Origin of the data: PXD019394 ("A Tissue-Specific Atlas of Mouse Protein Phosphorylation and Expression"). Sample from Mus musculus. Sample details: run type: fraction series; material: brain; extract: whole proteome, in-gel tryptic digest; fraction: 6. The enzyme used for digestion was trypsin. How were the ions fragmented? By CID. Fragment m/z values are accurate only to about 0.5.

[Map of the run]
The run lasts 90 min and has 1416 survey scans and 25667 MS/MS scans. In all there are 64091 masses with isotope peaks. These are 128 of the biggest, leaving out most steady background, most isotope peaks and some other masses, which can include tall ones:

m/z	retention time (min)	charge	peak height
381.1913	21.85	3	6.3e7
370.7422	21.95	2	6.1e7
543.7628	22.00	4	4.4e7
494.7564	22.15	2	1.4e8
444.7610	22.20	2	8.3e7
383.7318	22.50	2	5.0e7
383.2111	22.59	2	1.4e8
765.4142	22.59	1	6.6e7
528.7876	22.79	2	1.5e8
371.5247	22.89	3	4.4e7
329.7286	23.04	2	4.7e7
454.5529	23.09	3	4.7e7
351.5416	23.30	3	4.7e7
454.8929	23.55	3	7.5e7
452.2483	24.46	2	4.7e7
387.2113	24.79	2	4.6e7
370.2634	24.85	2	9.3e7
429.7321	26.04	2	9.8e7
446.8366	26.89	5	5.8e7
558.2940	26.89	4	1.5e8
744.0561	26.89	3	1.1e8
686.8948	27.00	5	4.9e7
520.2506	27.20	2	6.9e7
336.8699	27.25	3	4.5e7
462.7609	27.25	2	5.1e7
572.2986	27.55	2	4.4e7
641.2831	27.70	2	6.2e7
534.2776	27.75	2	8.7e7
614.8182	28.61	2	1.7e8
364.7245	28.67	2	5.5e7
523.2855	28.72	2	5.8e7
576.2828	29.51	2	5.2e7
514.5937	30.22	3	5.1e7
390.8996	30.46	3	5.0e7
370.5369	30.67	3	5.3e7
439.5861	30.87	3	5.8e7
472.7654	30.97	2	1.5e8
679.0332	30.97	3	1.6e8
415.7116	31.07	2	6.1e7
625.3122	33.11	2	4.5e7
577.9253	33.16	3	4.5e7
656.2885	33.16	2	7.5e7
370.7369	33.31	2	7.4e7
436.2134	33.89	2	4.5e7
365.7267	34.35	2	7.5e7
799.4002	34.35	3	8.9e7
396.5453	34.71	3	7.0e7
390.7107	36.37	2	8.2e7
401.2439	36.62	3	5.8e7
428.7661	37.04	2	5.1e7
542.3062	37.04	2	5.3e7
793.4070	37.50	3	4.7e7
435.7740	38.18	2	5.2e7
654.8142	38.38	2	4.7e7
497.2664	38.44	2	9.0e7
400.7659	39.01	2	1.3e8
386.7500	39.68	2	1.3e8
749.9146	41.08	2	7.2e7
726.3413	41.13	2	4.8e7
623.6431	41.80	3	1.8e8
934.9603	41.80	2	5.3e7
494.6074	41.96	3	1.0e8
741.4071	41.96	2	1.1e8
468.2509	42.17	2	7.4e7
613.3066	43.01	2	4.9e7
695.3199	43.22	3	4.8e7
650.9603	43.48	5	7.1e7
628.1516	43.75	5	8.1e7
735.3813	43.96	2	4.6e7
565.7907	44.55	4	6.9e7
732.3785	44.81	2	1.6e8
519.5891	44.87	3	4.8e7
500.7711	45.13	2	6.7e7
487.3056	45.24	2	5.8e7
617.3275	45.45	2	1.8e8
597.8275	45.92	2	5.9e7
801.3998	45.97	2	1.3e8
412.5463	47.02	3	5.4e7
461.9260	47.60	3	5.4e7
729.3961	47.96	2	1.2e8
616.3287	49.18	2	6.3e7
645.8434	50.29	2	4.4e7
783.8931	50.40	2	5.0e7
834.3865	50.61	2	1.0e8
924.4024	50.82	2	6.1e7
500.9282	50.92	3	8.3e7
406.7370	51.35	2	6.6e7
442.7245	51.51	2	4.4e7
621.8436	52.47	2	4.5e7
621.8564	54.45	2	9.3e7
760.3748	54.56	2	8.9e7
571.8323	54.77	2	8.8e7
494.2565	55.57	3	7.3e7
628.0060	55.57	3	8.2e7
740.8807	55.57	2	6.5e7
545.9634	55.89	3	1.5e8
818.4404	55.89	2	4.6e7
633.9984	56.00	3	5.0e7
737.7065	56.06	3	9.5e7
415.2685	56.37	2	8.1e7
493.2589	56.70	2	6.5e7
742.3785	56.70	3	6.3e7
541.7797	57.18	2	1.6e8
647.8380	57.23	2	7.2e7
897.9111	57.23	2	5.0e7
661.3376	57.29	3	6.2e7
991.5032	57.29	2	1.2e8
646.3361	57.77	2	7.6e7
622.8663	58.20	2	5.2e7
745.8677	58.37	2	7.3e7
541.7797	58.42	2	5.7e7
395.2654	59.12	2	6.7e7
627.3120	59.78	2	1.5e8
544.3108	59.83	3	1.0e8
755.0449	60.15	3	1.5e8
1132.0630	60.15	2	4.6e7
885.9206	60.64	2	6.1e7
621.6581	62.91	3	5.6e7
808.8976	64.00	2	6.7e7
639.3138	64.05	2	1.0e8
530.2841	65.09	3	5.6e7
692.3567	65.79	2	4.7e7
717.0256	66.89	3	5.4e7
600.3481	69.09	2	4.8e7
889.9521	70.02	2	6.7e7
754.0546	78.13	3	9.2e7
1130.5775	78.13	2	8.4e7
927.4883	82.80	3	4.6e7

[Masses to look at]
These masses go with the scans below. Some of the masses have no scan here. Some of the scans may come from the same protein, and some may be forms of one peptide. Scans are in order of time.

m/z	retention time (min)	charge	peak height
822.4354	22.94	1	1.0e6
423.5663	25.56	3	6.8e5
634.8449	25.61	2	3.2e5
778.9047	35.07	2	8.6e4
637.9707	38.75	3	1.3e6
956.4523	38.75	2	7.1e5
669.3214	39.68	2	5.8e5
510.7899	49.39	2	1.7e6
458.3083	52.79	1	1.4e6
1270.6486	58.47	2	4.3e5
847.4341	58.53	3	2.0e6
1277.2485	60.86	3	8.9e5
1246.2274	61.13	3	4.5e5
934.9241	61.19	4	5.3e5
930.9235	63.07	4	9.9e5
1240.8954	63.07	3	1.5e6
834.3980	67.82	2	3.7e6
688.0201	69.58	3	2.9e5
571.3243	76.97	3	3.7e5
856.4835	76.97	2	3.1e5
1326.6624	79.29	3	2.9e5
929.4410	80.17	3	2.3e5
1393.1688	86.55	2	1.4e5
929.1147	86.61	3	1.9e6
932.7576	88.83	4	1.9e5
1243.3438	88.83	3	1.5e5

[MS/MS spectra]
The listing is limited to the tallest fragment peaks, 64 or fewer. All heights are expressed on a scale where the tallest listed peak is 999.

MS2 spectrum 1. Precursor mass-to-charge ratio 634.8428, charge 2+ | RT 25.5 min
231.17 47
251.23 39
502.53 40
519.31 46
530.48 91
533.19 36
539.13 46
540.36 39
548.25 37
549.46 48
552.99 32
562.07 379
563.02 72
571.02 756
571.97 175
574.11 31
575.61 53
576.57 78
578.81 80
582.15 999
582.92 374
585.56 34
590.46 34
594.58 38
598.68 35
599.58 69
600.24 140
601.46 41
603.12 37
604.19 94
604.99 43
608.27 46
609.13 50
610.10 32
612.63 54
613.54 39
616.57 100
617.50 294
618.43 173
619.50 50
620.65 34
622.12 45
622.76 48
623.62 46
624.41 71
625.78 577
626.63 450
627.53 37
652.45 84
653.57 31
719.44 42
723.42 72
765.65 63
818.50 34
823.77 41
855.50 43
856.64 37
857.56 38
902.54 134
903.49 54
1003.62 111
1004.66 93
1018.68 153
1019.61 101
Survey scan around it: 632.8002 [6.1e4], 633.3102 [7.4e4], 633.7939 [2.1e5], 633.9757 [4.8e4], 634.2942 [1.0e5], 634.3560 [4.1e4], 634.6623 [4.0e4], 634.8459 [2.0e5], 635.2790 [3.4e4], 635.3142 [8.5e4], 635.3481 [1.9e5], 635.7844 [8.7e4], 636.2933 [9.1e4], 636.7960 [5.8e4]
Possible identities:
  KHTHLSVSFGR (prob. 0.85)
From: Immunoglobulin superfamily member 8 (Igsf8, Q8R366)
Annotation: 652.45 = y_6 | 765.65 = y_7 | 902.54 = y_8 | 1003.62 = y_9 | 571.02 = y_10 2+ | 617.50 = b_5 | 562.07 = y_10-H2O 2+ | 600.24 = b_5-NH3 | 625.78 = precursor-H2O 2+ | 653.57 = y_6 isotope | 903.49 = y_8 isotope

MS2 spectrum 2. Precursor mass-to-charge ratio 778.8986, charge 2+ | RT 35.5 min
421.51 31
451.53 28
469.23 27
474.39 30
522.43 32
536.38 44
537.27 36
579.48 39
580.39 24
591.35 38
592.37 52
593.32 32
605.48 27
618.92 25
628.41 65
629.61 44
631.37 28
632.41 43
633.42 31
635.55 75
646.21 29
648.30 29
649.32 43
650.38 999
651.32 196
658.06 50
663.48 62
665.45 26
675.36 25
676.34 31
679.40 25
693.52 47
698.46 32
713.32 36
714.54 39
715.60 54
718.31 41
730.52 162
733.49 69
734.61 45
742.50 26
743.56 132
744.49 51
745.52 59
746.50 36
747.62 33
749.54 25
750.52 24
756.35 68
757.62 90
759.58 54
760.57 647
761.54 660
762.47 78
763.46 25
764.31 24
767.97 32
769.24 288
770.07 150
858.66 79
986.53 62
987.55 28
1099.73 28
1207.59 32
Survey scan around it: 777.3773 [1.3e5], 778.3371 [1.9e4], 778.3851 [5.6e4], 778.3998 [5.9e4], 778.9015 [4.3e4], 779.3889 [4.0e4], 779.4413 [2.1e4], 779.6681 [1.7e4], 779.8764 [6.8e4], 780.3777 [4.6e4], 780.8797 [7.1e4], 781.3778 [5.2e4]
Possible identities:
  LQGSALQQPFHSSR as its M+1 isotope (prob. 0.55)
From: Coiled-coil domain-containing protein 22 (Ccdc22, Q9JIG7), if the peptide is right
Annotation: 730.52 = y_6 | 858.66 = y_7 | 986.53 = y_8 | 1099.73 = y_9 | 698.46 = b_7 | 1207.59 = b_11 | 769.24 = precursor-H2O 2+ | 987.55 = y_8 isotope

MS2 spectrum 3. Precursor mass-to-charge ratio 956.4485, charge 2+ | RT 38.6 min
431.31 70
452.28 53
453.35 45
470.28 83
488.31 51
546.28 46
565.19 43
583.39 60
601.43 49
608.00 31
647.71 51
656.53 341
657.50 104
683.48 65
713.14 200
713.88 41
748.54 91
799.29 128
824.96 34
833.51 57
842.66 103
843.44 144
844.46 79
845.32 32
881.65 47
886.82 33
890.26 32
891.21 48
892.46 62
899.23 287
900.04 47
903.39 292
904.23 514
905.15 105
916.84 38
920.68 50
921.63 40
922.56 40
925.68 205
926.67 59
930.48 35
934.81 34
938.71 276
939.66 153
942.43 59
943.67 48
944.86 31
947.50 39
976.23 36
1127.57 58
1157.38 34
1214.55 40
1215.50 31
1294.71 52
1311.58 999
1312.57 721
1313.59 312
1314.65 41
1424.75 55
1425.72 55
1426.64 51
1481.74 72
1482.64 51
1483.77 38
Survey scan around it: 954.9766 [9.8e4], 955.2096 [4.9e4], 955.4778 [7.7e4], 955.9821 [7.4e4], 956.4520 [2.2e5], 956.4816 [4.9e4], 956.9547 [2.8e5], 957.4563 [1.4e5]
Possible identities:
  DLSTALPSGQVC[Carbamidomethyl]HDQQR (prob. 0.99)
From: NCK-interacting protein with SH3 domain (Nckipsd, Q9ESJ4)
Annotation: 431.31 = y_3 | 546.28 = y_4 | 683.48 = y_5 | 843.44 = y_6 | 942.43 = y_7 | 1127.57 = y_9 | 1214.55 = y_10 | 608.00 = y_10 2+ | 1311.58 = y_11 | 656.53 = y_11 2+ | 1424.75 = y_12 | 713.14 = y_12 2+ | 748.54 = y_13 2+ | 799.29 = y_14 2+ | 842.66 = y_15 2+ | 899.23 = y_16 2+ | 488.31 = b_5 | 601.43 = b_6 | 1481.74 = b_14 | 1294.71 = y_11-NH3 | 470.28 = b_5-H2O | 583.39 = b_6-H2O | 947.50 = precursor-H2O 2+ | 844.46 = y_6 isotope | 1215.50 = y_10 isotope | 1312.57 = y_11 isotope | 1425.72 = y_12 isotope | 1482.64 = b_14 isotope

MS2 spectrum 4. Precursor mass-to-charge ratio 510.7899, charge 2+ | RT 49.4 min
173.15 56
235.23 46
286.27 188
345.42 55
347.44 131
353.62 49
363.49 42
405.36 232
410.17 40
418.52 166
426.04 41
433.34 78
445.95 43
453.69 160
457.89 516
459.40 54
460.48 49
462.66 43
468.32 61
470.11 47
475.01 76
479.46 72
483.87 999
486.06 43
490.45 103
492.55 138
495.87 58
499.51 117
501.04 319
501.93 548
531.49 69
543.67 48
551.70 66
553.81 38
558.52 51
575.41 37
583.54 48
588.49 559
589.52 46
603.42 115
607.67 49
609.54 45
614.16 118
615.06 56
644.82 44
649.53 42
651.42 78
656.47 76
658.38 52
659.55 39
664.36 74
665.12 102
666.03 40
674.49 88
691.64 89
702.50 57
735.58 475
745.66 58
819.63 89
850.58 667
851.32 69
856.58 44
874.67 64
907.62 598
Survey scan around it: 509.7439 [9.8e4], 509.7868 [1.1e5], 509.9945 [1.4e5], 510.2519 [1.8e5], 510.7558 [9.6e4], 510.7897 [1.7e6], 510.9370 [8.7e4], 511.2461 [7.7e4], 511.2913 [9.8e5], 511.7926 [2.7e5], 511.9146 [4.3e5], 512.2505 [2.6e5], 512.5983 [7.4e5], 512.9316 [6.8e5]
Possible identities:
  IGDFGLATVK (prob. 0.99)
From: Isoform 1 of Serine/threonine-protein kinase B-raf (Braf, P28028-1) (or a close relative)
Annotation: 347.44 = y_3 | 418.52 = y_4 | 531.49 = y_5 | 588.49 = y_6 | 735.58 = y_7 | 850.58 = y_8 | 907.62 = y_9 | 286.27 = b_3 | 433.34 = b_4 | 490.45 = b_5 | 603.42 = b_6 | 674.49 = b_7 | 874.67 = b_9 | 656.47 = b_7-H2O | 856.58 = b_9-H2O | 405.36 = a_4 | 575.41 = a_6 | 501.93 = precursor-H2O 2+ | 589.52 = y_6 isotope

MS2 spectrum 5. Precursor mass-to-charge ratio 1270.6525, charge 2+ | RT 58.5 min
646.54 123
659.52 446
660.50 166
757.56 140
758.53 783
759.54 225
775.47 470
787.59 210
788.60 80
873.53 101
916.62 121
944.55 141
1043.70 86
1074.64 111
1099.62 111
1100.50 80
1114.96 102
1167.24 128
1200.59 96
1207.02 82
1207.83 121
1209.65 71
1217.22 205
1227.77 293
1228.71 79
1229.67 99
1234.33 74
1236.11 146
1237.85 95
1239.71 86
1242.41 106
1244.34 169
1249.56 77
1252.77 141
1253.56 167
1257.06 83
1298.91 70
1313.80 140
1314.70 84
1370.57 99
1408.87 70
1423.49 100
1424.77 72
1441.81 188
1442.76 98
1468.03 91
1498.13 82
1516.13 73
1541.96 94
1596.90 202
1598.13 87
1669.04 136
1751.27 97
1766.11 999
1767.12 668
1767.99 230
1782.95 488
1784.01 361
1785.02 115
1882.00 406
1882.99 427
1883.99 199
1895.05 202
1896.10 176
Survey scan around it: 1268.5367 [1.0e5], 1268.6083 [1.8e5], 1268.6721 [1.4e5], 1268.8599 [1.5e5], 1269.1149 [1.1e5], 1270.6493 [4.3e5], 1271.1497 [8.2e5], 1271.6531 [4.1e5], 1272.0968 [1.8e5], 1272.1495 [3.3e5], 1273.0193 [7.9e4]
Possible identities:
  FTFHLEPQVQAAQVADVPATSQR (prob. 0.99)
From: Coiled-coil domain-containing protein 22 (Ccdc22, Q9JIG7)
Annotation: 659.52 = y_6 | 758.53 = y_7 | 873.53 = y_8 | 944.55 = y_9 | 1043.70 = y_10 | 1313.80 = y_13 | 1441.81 = y_14 | 1669.04 = y_16 | 1766.11 = y_17 | 1895.05 = y_18 | 646.54 = b_5 | 775.47 = b_6 | 1099.62 = b_9 | 1227.77 = b_10 | 1298.91 = b_11 | 1596.90 = b_14 | 1782.95 = b_16 | 1882.00 = b_17 | 1424.77 = y_14-NH3 | 757.56 = b_6-H2O | 1209.65 = b_10-H2O | 660.50 = y_6 isotope | 759.54 = y_7 isotope | 1100.50 = b_9 isotope | 1228.71 = b_10 isotope | 1314.70 = y_13 isotope | 1442.76 = y_14 isotope | 1767.12 = y_17 isotope | 1784.01 = b_16 isotope | 1882.99 = b_17 isotope | 1896.10 = y_18 isotope

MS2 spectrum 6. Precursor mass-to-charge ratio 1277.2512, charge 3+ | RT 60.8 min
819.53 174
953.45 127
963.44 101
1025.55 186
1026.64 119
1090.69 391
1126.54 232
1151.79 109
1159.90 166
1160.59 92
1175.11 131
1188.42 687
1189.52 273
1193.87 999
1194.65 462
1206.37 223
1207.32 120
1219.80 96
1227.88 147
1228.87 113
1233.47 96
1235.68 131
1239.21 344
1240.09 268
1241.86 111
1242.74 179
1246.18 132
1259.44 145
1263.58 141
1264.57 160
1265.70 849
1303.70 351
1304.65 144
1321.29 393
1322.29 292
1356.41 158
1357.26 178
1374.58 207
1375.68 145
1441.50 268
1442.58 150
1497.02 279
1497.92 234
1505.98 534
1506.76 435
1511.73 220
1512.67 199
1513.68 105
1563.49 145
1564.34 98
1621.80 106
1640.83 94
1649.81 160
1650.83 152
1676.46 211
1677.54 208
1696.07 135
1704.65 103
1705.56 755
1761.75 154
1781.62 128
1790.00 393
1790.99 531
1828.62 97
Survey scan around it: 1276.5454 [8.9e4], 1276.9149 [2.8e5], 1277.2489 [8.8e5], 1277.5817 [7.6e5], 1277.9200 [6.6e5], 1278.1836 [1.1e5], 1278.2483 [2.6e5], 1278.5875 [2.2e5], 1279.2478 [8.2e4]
Possible identities:
  LHGLGPEDEGIYHC[Carbamidomethyl]APSAWVQHADYSWYQ[Deamidated]AGSAR (prob. 0.50)
  LHGLGPEDEGIYHC[Carbamidomethyl]APSAWVQ[Deamidated]HADYSWYQAGSAR (prob. 0.20)
  LHGLGPEDEGIYHC[Carbamidomethyl]APSAWVQHADYSWYQAGSAR as its M+1 isotope (prob. 0.15)
From: Immunoglobulin superfamily member 8 (Igsf8, Q8R366)
Annotation for the first candidate: 1640.83 = y_14 | 963.44 = y_16 2+ | 1126.54 = y_20 2+ | 1441.50 = y_25 2+ | 1505.98 = y_26 2+ | 1705.56 = y_30 2+ | 1761.75 = y_31 2+ | 1175.11 = y_31 3+ | 1790.00 = y_32 2+ | 1193.87 = y_32 3+ | 819.53 = b_8 | 1649.81 = b_15 | 1159.90 = b_21 2+ | 1321.29 = b_24 2+ | 1828.62 = b_33 2+ | 1263.58 = b_23 2+ or b_12-H2O | 1650.83 = b_15 isotope

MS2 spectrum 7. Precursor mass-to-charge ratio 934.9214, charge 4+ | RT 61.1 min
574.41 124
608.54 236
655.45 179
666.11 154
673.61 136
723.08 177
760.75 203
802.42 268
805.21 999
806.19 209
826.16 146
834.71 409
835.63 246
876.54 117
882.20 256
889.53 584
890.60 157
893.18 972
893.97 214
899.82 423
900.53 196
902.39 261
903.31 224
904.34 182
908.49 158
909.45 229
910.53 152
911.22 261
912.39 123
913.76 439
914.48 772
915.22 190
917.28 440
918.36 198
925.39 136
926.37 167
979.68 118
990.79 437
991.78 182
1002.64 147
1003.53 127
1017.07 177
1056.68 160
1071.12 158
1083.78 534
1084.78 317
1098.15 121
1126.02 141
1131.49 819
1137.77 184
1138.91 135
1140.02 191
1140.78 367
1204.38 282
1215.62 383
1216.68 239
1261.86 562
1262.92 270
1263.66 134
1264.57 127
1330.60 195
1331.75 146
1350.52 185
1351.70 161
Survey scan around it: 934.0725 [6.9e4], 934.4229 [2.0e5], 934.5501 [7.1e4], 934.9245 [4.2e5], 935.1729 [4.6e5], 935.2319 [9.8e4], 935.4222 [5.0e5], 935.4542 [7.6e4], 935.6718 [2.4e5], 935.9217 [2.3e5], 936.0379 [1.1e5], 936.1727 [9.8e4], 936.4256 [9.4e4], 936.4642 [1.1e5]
Possible identities:
  M[Oxidation]VVGGAQAGDSGTYHC[Carbamidomethyl]TAAEWIQDPDGSWVQVAEK (prob. 0.90)
From: Immunoglobulin superfamily member 8 (Igsf8, Q8R366)
Annotation: 574.41 = y_5 | 1215.62 = y_11 | 608.54 = y_11 2+ | 1330.60 = y_12 | 979.68 = y_17 2+ | 902.39 = b_10 | 990.79 = b_20 2+ | 1083.78 = b_21 2+ | 1140.02 = b_22 2+ | 1204.38 = b_23 2+ | 1261.86 = b_24 2+ | 1216.68 = y_11 isotope | 1331.75 = y_12 isotope

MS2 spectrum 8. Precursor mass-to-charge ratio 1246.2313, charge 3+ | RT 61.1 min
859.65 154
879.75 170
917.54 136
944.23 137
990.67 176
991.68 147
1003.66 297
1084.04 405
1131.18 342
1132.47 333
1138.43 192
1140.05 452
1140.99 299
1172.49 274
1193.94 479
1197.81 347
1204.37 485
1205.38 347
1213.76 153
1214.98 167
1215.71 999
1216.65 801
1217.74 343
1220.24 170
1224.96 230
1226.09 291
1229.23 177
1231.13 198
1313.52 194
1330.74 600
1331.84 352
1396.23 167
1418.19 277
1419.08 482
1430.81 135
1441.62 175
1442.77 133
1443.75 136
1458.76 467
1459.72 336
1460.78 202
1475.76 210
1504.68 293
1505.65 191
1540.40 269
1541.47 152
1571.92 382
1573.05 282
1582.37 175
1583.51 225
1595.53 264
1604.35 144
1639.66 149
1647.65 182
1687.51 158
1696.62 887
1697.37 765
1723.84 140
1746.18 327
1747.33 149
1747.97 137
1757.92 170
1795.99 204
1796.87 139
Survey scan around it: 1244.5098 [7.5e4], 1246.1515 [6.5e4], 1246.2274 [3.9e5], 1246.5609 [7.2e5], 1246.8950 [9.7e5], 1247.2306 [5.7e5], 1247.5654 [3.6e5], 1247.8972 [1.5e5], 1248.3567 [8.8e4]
The same neutral mass as scan 7, in a different charge state and at about the same time. The peaks in common include scan 7's b_20 2+, b_22 2+, b_23 2+, y_11 and y_12.
Possible identities:
  M[Oxidation]VVGGAQAGDSGTYHC[Carbamidomethyl]TAAEWIQDPDGSWVQVAEK (prob. 0.99)
From: Immunoglobulin superfamily member 8 (Igsf8, Q8R366)
Annotation: 859.65 = y_7 | 1003.66 = y_9 | 1215.71 = y_11 | 1330.74 = y_12 | 1458.76 = y_13 | 1571.92 = y_14 | 1757.92 = y_15 | 879.75 = y_15 2+ | 944.23 = y_16 2+ | 1418.19 = y_25 2+ | 1475.76 = y_26 2+ | 1639.66 = y_30 2+ | 1696.62 = y_32 2+ | 1746.18 = y_33 2+ | 990.67 = b_20 2+ | 1140.05 = b_22 2+ | 1204.37 = b_23 2+ | 1396.23 = b_27 2+ | 1582.37 = b_30 2+ | 1216.65 = y_11 isotope | 1331.84 = y_12 isotope | 1459.72 = y_13 isotope | 1573.05 = y_14 isotope

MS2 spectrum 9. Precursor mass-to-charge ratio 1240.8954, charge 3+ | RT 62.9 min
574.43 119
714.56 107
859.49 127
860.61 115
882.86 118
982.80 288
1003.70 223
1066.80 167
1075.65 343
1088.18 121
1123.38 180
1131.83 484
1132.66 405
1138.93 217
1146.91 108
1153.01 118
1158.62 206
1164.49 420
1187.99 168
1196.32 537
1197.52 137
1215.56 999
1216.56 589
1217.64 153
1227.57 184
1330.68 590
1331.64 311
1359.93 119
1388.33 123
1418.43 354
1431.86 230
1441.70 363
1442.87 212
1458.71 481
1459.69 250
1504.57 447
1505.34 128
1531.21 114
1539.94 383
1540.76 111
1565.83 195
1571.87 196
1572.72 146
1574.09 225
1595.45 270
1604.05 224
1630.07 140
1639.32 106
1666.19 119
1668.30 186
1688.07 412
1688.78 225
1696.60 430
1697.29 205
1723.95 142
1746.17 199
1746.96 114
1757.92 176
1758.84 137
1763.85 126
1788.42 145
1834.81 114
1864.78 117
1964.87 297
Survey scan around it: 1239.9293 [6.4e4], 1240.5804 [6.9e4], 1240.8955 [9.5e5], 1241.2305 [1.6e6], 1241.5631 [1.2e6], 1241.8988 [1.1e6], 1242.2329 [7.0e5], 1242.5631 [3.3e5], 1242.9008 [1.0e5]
Against scan 7, this peptide measures about 15.99 Da lighter. Recurring here: scan 7's y_5, y_11 and y_12. Shifted by that mass, divided by the ion's charge: scan 7's b_20 2+ to 982.80, b_21 2+ to 1075.65, b_23 2+ to 1196.32.
Possible identities:
  MVVGGAQAGDSGTYHC[Carbamidomethyl]TAAEWIQDPDGSWVQVAEK (prob. 0.99)
From: Immunoglobulin superfamily member 8 (Igsf8, Q8R366)
Annotation: 574.43 = y_5 | 859.49 = y_7 | 1003.70 = y_9 | 1215.56 = y_11 | 1330.68 = y_12 | 1458.71 = y_13 | 1571.87 = y_14 | 1757.92 = y_15 | 1418.43 = y_25 2+ | 1504.57 = y_27 2+ | 1539.94 = y_28 2+ | 1604.05 = y_29 2+ | 1639.32 = y_30 2+ | 1696.60 = y_32 2+ | 1746.17 = y_33 2+ | 1164.49 = y_33 3+ | 714.56 = b_8 | 1763.85 = b_18 | 882.86 = b_18 2+ | 1834.81 = b_19 | 982.80 = b_20 2+ | 1075.65 = b_21 2+ | 1196.32 = b_23 2+ | 1359.93 = b_26 2+ | 1388.33 = b_27 2+ | 1688.07 = b_32 2+ | 1066.80 = b_21-H2O 2+ | 1123.38 = b_22-H2O 2+ | 1431.86 = b_28 2+ or b_15 | 1216.56 = y_11 isotope | 1331.64 = y_12 isotope | 1459.69 = y_13 isotope | 1572.72 = y_14 isotope | 1758.84 = y_15 isotope

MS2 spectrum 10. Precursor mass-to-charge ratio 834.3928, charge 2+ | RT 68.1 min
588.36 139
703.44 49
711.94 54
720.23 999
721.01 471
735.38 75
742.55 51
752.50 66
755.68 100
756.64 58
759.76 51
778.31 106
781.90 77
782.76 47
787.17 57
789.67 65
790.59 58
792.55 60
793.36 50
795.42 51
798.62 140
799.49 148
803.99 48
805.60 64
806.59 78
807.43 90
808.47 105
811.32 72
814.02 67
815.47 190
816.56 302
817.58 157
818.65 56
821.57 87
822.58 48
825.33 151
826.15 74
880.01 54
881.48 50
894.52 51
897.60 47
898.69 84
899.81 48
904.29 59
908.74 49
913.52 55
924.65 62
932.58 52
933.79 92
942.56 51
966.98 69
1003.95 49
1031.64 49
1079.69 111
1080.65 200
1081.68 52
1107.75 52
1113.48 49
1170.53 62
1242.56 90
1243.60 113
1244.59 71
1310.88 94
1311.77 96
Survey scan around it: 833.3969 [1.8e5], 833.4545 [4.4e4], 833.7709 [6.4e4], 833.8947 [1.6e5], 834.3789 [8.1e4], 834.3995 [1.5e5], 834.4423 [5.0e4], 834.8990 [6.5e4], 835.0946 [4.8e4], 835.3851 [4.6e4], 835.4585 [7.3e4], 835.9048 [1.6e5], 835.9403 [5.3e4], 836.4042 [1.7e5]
Possible identities:
  IDPVYFDDN[Deamidated]WLNR (prob. 0.55)
  IDPVYFDDNWLN[Deamidated]R (prob. 0.35)
From: Protein Hook homolog 3 (Hook3, Q8BUK6)
Annotation for the first candidate: 703.44 = y_5 | 1243.60 = y_9 | 720.23 = y_11 2+ | 778.31 = y_12 2+ | 735.38 = b_6 | 588.36 = y_4 or b_5 | 1080.65 = y_8 or b_9 | 825.33 = precursor-H2O 2+ | 1244.59 = y_9 isotope

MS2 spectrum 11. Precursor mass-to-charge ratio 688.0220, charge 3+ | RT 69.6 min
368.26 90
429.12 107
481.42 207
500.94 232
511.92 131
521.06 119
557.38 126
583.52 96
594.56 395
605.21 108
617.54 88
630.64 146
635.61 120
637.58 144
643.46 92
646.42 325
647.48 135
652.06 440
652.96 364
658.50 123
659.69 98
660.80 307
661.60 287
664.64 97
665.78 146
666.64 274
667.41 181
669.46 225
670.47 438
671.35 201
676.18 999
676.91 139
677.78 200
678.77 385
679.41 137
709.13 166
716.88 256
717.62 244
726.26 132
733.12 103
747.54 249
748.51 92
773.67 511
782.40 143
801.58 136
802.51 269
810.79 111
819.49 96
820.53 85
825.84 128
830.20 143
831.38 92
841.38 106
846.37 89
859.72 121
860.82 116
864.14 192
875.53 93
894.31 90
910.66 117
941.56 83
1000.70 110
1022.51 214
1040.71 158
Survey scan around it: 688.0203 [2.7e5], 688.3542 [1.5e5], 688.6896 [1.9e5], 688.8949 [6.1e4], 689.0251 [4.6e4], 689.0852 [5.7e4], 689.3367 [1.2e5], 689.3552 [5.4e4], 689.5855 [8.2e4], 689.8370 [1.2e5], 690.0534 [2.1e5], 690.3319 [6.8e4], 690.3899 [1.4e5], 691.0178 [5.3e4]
Possible identities:
  EQQLLESLVFQTPTDASR (prob. 0.99)
From: Isoform 1 of Serine/threonine-protein kinase B-raf (Braf, P28028-1) (or a close relative)
Annotation: 646.42 = y_6 | 747.54 = y_7 | 875.53 = y_8 | 1022.51 = y_9 | 726.26 = y_13 2+ | 941.56 = b_8 | 1040.71 = b_9 | 521.06 = b_9 2+ | 594.56 = b_10 2+ | 658.50 = b_11 2+ | 709.13 = b_12 2+ | 773.67 = y_14-H2O 2+ | 368.26 = b_3-H2O | 511.92 = y_9 2+ or b_9-H2O 2+ | 647.48 = y_6 isotope | 748.51 = y_7 isotope

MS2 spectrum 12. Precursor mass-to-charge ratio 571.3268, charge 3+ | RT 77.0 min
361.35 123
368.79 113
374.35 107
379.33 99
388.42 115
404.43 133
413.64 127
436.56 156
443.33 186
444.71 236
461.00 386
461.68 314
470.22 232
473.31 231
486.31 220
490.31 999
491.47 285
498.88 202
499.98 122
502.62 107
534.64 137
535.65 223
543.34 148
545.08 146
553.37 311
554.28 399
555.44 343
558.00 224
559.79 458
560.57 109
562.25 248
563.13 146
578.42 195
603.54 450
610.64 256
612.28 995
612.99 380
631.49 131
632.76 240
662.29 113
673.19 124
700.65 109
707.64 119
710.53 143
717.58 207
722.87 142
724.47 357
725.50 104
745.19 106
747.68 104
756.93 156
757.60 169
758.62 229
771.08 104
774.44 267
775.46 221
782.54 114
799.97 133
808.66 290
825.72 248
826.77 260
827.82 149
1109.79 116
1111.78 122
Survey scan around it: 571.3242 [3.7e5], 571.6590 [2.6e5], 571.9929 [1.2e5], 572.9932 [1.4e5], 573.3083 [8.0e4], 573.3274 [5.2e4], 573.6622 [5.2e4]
Possible identities:
  TPLELAVTLGNLESVR (prob. 0.99)
From: Ankyrin repeat domain-containing protein 13D (Ankrd13d, Q6PD24)
Annotation: 361.35 = y_3 | 490.31 = y_4 | 774.44 = y_7 | 757.60 = y_14 2+ | 554.28 = b_5 | 724.47 = b_7 | 612.28 = b_12 2+ | 473.31 = y_4-NH3 | 404.43 = b_8-H2O 2+ | 461.00 = b_9-H2O 2+ | 491.47 = y_4 isotope | 725.50 = b_7 isotope

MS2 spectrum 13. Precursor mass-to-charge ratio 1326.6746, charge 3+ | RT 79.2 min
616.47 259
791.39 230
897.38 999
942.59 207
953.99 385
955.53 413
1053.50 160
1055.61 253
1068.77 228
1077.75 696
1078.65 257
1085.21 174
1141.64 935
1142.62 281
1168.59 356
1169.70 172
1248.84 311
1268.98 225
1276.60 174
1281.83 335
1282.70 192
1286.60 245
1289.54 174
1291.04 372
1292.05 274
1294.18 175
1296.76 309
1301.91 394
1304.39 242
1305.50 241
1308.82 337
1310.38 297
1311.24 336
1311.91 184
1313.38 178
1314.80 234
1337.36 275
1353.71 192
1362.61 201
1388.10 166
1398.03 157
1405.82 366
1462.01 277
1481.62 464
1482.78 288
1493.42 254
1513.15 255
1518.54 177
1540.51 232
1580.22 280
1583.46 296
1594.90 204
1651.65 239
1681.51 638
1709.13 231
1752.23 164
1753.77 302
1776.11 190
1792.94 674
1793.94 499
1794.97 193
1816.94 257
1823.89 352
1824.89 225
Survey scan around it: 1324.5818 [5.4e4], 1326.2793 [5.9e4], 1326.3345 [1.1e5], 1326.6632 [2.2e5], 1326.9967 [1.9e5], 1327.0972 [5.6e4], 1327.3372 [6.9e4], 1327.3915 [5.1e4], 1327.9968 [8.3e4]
Possible identities:
  GILDYNHEILGQQINDFTLPDVN[Deamidated]LIGEHSDAAELGR (prob. 0.85)
From: Protein Hook homolog 3 (Hook3, Q8BUK6)
Annotation: 616.47 = y_6 | 955.53 = y_9 | 791.39 = y_15 2+ | 953.99 = y_18 2+ | 1313.38 = y_24 2+ | 1405.82 = y_26 2+ | 1583.46 = y_29 2+ | 942.59 = b_8 | 1055.61 = b_9 | 1168.59 = b_10 | 1353.71 = b_12 | 1481.62 = b_13 | 1594.90 = b_14 | 1823.89 = b_16 | 1248.84 = b_22 2+ | 1362.61 = b_24 2+ | 1268.98 = b_35 3+ | 1304.39 = y_24-H2O 2+ | 1141.64 = y_11 or b_20 2+ | 1169.70 = b_10 isotope | 1824.89 = b_16 isotope

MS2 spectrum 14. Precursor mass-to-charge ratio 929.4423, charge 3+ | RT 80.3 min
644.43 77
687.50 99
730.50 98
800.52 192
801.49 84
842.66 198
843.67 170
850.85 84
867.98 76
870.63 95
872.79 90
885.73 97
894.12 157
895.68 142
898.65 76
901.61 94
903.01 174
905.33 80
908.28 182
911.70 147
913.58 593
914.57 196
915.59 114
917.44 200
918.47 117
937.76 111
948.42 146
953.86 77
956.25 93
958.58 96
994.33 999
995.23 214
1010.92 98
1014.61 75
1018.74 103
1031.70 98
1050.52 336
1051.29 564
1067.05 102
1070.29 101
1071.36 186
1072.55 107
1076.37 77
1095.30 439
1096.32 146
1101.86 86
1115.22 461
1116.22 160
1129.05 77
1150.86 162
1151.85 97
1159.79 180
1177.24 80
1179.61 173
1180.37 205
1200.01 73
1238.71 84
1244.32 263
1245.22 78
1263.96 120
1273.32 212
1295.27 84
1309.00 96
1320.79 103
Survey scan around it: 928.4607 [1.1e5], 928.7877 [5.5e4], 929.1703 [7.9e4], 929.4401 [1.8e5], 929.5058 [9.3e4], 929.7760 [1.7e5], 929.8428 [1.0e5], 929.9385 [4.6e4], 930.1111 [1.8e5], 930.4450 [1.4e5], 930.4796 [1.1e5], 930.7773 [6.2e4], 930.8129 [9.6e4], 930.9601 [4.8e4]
Possible identities:
  GIEEEEILPGFILC[Carbamidomethyl]DLN[Deamidated]NLC[Carbamidomethyl]HSGR (prob. 0.70)
  GIEEEEILPGFILC[Carbamidomethyl]DLNN[Deamidated]LC[Carbamidomethyl]HSGR (prob. 0.25)
From: Eukaryotic peptide chain release factor GTP-binding subunit ERF3A (Gspt1, Q8R050)
Annotation for the first candidate: 958.58 = y_8 | 730.50 = y_12 2+ | 937.76 = y_16 2+ | 994.33 = y_17 2+ | 1050.52 = y_18 2+ | 1115.22 = y_19 2+ | 1179.61 = y_20 2+ | 1244.32 = y_21 2+ | 1309.00 = y_22 2+ | 687.50 = b_6 | 800.52 = b_7 | 913.58 = b_8 | 801.49 = b_7 isotope | 914.57 = b_8 isotope

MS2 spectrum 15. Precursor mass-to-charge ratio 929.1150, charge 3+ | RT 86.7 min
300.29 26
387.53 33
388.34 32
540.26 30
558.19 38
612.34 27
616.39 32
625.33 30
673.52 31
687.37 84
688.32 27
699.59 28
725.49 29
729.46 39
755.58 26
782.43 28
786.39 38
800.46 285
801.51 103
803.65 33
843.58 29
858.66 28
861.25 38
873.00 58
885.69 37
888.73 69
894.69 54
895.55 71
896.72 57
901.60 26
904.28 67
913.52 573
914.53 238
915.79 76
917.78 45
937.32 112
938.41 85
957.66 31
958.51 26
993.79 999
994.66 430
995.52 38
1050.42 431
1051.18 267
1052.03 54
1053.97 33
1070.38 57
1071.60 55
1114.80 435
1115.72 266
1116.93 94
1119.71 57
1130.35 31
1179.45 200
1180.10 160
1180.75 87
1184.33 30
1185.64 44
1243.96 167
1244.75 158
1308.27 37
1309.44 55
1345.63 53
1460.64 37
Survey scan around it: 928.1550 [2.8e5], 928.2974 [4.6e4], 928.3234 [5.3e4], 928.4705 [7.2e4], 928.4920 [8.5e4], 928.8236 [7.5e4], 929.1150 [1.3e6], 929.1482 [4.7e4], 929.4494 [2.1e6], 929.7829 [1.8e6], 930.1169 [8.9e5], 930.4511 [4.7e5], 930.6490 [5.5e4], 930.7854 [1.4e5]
Possible identities:
  GIEEEEILPGFILC[Carbamidomethyl]DLNNLC[Carbamidomethyl]HSGR (prob. 0.99)
From: Eukaryotic peptide chain release factor GTP-binding subunit ERF3A (Gspt1, Q8R050)
Annotation: 616.39 = y_5 | 729.46 = y_6 | 843.58 = y_7 | 957.66 = y_8 | 1185.64 = y_10 | 1345.63 = y_11 | 673.52 = y_11 2+ | 888.73 = y_15 2+ | 937.32 = y_16 2+ | 993.79 = y_17 2+ | 1050.42 = y_18 2+ | 1114.80 = y_19 2+ | 1179.45 = y_20 2+ | 1243.96 = y_21 2+ | 1308.27 = y_22 2+ | 300.29 = b_3 | 558.19 = b_5 | 687.37 = b_6 | 800.46 = b_7 | 913.52 = b_8 | 858.66 = b_15 2+ | 540.26 = b_5-H2O | 782.43 = b_7-H2O | 895.55 = b_8-H2O | 688.32 = b_6 isotope | 801.51 = b_7 isotope | 914.53 = b_8 isotope

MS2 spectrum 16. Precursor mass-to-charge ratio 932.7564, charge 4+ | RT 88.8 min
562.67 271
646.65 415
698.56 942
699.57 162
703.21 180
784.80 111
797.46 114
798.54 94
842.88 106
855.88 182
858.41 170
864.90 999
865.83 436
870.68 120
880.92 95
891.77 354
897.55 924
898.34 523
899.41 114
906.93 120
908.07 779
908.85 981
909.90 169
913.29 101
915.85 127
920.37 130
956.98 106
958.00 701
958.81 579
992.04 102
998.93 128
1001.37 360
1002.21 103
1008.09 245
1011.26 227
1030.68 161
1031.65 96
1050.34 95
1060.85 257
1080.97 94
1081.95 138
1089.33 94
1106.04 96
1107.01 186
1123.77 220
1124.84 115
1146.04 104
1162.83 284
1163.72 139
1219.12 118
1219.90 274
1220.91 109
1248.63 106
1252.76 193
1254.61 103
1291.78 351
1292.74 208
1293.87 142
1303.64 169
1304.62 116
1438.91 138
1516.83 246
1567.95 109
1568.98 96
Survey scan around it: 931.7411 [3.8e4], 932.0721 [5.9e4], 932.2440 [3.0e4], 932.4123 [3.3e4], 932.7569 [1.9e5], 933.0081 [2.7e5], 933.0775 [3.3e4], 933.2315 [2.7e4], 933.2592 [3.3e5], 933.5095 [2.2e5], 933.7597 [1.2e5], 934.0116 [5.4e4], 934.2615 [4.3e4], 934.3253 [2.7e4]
Possible identities:
  LVLPELNSSGELWEFQASPLLLPAPTQVPQLQGR (prob. 0.90)
From: Coiled-coil domain-containing protein 22 (Ccdc22, Q9JIG7)
Annotation: 698.56 = y_6 | 797.46 = y_7 | 1123.77 = y_10 | 562.67 = y_10 2+ | 1291.78 = y_12 | 646.65 = y_12 2+ | 703.21 = y_13 2+ | 864.90 = y_16 2+ | 908.07 = y_17 2+ | 1146.04 = y_21 2+ | 1252.76 = b_12 | 1438.91 = b_13 | 1567.95 = b_14 | 1001.37 = b_18 2+ | 1162.83 = b_21 2+ | 1219.12 = b_22 2+ | 1303.64 = b_24 2+ | 699.57 = y_6 isotope | 1124.84 = y_10 isotope | 1292.74 = y_12 isotope | 1568.98 = b_14 isotope

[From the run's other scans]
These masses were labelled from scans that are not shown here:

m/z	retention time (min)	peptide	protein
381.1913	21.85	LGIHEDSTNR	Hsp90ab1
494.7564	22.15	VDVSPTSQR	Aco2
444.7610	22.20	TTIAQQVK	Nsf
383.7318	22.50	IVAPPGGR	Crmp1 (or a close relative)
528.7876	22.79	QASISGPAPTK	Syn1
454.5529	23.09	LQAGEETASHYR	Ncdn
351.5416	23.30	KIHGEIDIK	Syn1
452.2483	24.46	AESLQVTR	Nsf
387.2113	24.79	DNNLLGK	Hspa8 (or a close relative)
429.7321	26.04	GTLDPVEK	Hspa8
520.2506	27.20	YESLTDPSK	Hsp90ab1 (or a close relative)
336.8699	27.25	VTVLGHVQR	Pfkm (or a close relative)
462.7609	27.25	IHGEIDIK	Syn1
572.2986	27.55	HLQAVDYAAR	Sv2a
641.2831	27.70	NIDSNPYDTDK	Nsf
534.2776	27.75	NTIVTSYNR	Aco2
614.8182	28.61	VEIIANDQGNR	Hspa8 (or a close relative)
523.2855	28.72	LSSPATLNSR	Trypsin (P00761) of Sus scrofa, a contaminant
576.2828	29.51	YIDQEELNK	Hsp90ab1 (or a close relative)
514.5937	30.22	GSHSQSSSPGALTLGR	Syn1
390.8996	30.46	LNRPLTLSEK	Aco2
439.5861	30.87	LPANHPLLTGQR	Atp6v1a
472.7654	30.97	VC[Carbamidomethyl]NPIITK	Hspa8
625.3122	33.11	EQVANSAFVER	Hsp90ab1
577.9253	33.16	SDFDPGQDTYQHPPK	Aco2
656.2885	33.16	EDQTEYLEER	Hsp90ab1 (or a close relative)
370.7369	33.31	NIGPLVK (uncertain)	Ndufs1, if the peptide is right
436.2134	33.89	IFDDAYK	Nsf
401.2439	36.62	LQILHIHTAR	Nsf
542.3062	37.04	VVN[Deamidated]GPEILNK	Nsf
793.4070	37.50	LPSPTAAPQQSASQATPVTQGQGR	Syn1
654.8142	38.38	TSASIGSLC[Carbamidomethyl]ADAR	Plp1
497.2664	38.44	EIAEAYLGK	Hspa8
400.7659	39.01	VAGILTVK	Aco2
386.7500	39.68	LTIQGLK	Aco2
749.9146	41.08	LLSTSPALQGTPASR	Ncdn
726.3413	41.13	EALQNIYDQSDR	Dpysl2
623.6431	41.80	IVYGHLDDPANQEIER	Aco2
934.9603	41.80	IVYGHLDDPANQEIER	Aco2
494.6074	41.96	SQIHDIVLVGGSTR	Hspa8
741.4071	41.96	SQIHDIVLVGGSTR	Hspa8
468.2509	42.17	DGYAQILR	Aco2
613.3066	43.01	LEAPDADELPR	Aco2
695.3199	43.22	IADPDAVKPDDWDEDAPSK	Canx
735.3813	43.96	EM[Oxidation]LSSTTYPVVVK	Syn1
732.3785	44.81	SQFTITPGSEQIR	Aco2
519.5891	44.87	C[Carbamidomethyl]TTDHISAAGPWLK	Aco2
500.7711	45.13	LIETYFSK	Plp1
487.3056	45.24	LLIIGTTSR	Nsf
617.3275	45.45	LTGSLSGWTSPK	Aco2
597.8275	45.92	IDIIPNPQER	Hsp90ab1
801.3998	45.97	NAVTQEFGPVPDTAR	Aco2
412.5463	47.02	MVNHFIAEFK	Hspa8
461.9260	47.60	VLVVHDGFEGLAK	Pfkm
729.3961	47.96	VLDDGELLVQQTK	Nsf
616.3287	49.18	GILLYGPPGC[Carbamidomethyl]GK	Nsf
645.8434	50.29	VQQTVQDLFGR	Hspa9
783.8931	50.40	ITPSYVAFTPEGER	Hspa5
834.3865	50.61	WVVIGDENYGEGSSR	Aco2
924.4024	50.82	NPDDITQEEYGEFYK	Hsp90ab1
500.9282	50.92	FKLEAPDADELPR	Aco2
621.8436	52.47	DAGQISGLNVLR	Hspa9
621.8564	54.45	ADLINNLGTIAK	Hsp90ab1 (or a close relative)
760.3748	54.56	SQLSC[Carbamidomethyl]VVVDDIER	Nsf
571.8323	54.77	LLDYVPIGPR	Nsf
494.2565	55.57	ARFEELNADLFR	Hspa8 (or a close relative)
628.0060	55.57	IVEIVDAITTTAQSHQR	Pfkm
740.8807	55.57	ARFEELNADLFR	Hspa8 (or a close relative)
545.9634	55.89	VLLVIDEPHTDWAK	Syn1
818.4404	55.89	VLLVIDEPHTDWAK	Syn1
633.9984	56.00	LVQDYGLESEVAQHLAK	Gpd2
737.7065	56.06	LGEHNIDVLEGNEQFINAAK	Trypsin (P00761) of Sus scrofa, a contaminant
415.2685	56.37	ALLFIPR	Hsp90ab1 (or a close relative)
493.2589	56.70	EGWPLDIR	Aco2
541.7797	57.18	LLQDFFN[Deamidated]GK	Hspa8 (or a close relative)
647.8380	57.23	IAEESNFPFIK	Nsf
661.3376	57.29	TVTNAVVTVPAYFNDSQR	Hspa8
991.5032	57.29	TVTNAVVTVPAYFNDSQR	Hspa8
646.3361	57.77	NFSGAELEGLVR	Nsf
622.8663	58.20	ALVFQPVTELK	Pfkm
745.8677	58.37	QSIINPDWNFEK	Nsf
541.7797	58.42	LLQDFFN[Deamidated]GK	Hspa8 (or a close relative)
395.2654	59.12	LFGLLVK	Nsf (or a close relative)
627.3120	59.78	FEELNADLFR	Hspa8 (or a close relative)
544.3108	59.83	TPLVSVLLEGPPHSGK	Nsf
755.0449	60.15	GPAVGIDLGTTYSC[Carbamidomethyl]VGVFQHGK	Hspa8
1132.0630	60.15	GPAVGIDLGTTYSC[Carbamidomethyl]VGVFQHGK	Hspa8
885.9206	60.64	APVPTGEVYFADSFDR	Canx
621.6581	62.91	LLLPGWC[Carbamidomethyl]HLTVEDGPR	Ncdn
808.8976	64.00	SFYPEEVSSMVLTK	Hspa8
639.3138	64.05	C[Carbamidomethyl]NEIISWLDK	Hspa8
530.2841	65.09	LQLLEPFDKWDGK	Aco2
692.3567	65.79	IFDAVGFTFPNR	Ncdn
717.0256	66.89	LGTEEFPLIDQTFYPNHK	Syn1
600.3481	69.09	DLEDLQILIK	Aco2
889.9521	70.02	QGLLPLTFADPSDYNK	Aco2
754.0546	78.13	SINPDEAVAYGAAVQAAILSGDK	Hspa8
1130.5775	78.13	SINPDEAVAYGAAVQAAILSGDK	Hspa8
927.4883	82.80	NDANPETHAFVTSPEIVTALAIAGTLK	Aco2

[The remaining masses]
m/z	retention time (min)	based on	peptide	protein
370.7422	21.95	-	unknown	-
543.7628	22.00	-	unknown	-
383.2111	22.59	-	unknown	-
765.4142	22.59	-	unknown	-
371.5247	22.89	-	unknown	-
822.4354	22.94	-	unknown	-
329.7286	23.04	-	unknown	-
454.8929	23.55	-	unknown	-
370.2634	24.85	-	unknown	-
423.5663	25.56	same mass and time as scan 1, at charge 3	KHTHLSVSFGR	Igsf8
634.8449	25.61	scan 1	KHTHLSVSFGR	Igsf8
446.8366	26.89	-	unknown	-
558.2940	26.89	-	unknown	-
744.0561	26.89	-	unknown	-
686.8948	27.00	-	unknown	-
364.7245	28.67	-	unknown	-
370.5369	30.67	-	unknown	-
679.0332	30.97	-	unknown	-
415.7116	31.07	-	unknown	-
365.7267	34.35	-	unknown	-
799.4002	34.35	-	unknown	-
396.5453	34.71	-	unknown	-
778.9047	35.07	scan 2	LQGSALQQPFHSSR as its M+1 isotope (uncertain)	Ccdc22, if the peptide is right
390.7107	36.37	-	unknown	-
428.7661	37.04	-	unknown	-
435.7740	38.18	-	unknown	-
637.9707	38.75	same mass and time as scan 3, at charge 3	DLSTALPSGQVC[Carbamidomethyl]HDQQR	Nckipsd
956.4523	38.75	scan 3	DLSTALPSGQVC[Carbamidomethyl]HDQQR	Nckipsd
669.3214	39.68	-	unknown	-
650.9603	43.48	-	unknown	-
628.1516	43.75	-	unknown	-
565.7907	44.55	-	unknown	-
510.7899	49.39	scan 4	IGDFGLATVK	Braf (or a close relative)
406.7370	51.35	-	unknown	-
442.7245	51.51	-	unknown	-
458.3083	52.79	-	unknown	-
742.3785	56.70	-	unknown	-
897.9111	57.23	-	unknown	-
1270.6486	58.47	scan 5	FTFHLEPQVQAAQVADVPATSQR	Ccdc22
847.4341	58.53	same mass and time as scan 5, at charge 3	FTFHLEPQVQAAQVADVPATSQR	Ccdc22
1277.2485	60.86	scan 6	LHGLGPEDEGIYHC[Carbamidomethyl]APSAWVQHADYSWYQ[Deamidated]AGSAR (modification uncertain)	Igsf8
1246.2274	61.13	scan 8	M[Oxidation]VVGGAQAGDSGTYHC[Carbamidomethyl]TAAEWIQDPDGSWVQVAEK	Igsf8
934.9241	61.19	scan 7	M[Oxidation]VVGGAQAGDSGTYHC[Carbamidomethyl]TAAEWIQDPDGSWVQVAEK	Igsf8
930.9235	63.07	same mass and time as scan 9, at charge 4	MVVGGAQAGDSGTYHC[Carbamidomethyl]TAAEWIQDPDGSWVQVAEK	Igsf8
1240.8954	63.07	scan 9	MVVGGAQAGDSGTYHC[Carbamidomethyl]TAAEWIQDPDGSWVQVAEK	Igsf8
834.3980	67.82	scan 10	IDPVYFDDN[Deamidated]WLNR (site uncertain)	Hook3
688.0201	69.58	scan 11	EQQLLESLVFQTPTDASR	Braf (or a close relative)
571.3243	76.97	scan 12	TPLELAVTLGNLESVR	Ankrd13d
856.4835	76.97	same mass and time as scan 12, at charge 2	TPLELAVTLGNLESVR	Ankrd13d
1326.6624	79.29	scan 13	GILDYNHEILGQQINDFTLPDVN[Deamidated]LIGEHSDAAELGR	Hook3
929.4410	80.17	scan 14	GIEEEEILPGFILC[Carbamidomethyl]DLN[Deamidated]NLC[Carbamidomethyl]HSGR (site uncertain)	Gspt1
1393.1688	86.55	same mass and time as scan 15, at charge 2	GIEEEEILPGFILC[Carbamidomethyl]DLNNLC[Carbamidomethyl]HSGR	Gspt1
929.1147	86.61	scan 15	GIEEEEILPGFILC[Carbamidomethyl]DLNNLC[Carbamidomethyl]HSGR	Gspt1
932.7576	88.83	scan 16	LVLPELNSSGELWEFQASPLLLPAPTQVPQLQGR	Ccdc22
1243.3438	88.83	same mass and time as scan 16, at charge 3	LVLPELNSSGELWEFQASPLLLPAPTQVPQLQGR	Ccdc22

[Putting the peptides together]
- Scans 1, 6, 7, 8 and 9: 3 peptides of Immunoglobulin superfamily member 8 (Igsf8, Q8R366). These scans cover residues 192-202, 253-287 and 529-562 of its 611 residues.
- Scans 4 and 11: 2 peptides of Isoform 1 of Serine/threonine-protein kinase B-raf (Braf, P28028-1). These scans cover residues 113-130 and 629-638 of its 804 residues. Each could also come from a close relative.
- Scans 5 and 16: 2 peptides of Coiled-coil domain-containing protein 22 (Ccdc22, Q9JIG7). These scans cover residues 169-202 and 299-321 of its 627 residues. Scan 2 may belong here too.
- Scans 10 and 13: 2 peptides of Protein Hook homolog 3 (Hook3, Q8BUK6). These scans cover residues 48-60 and 82-117 of its 718 residues.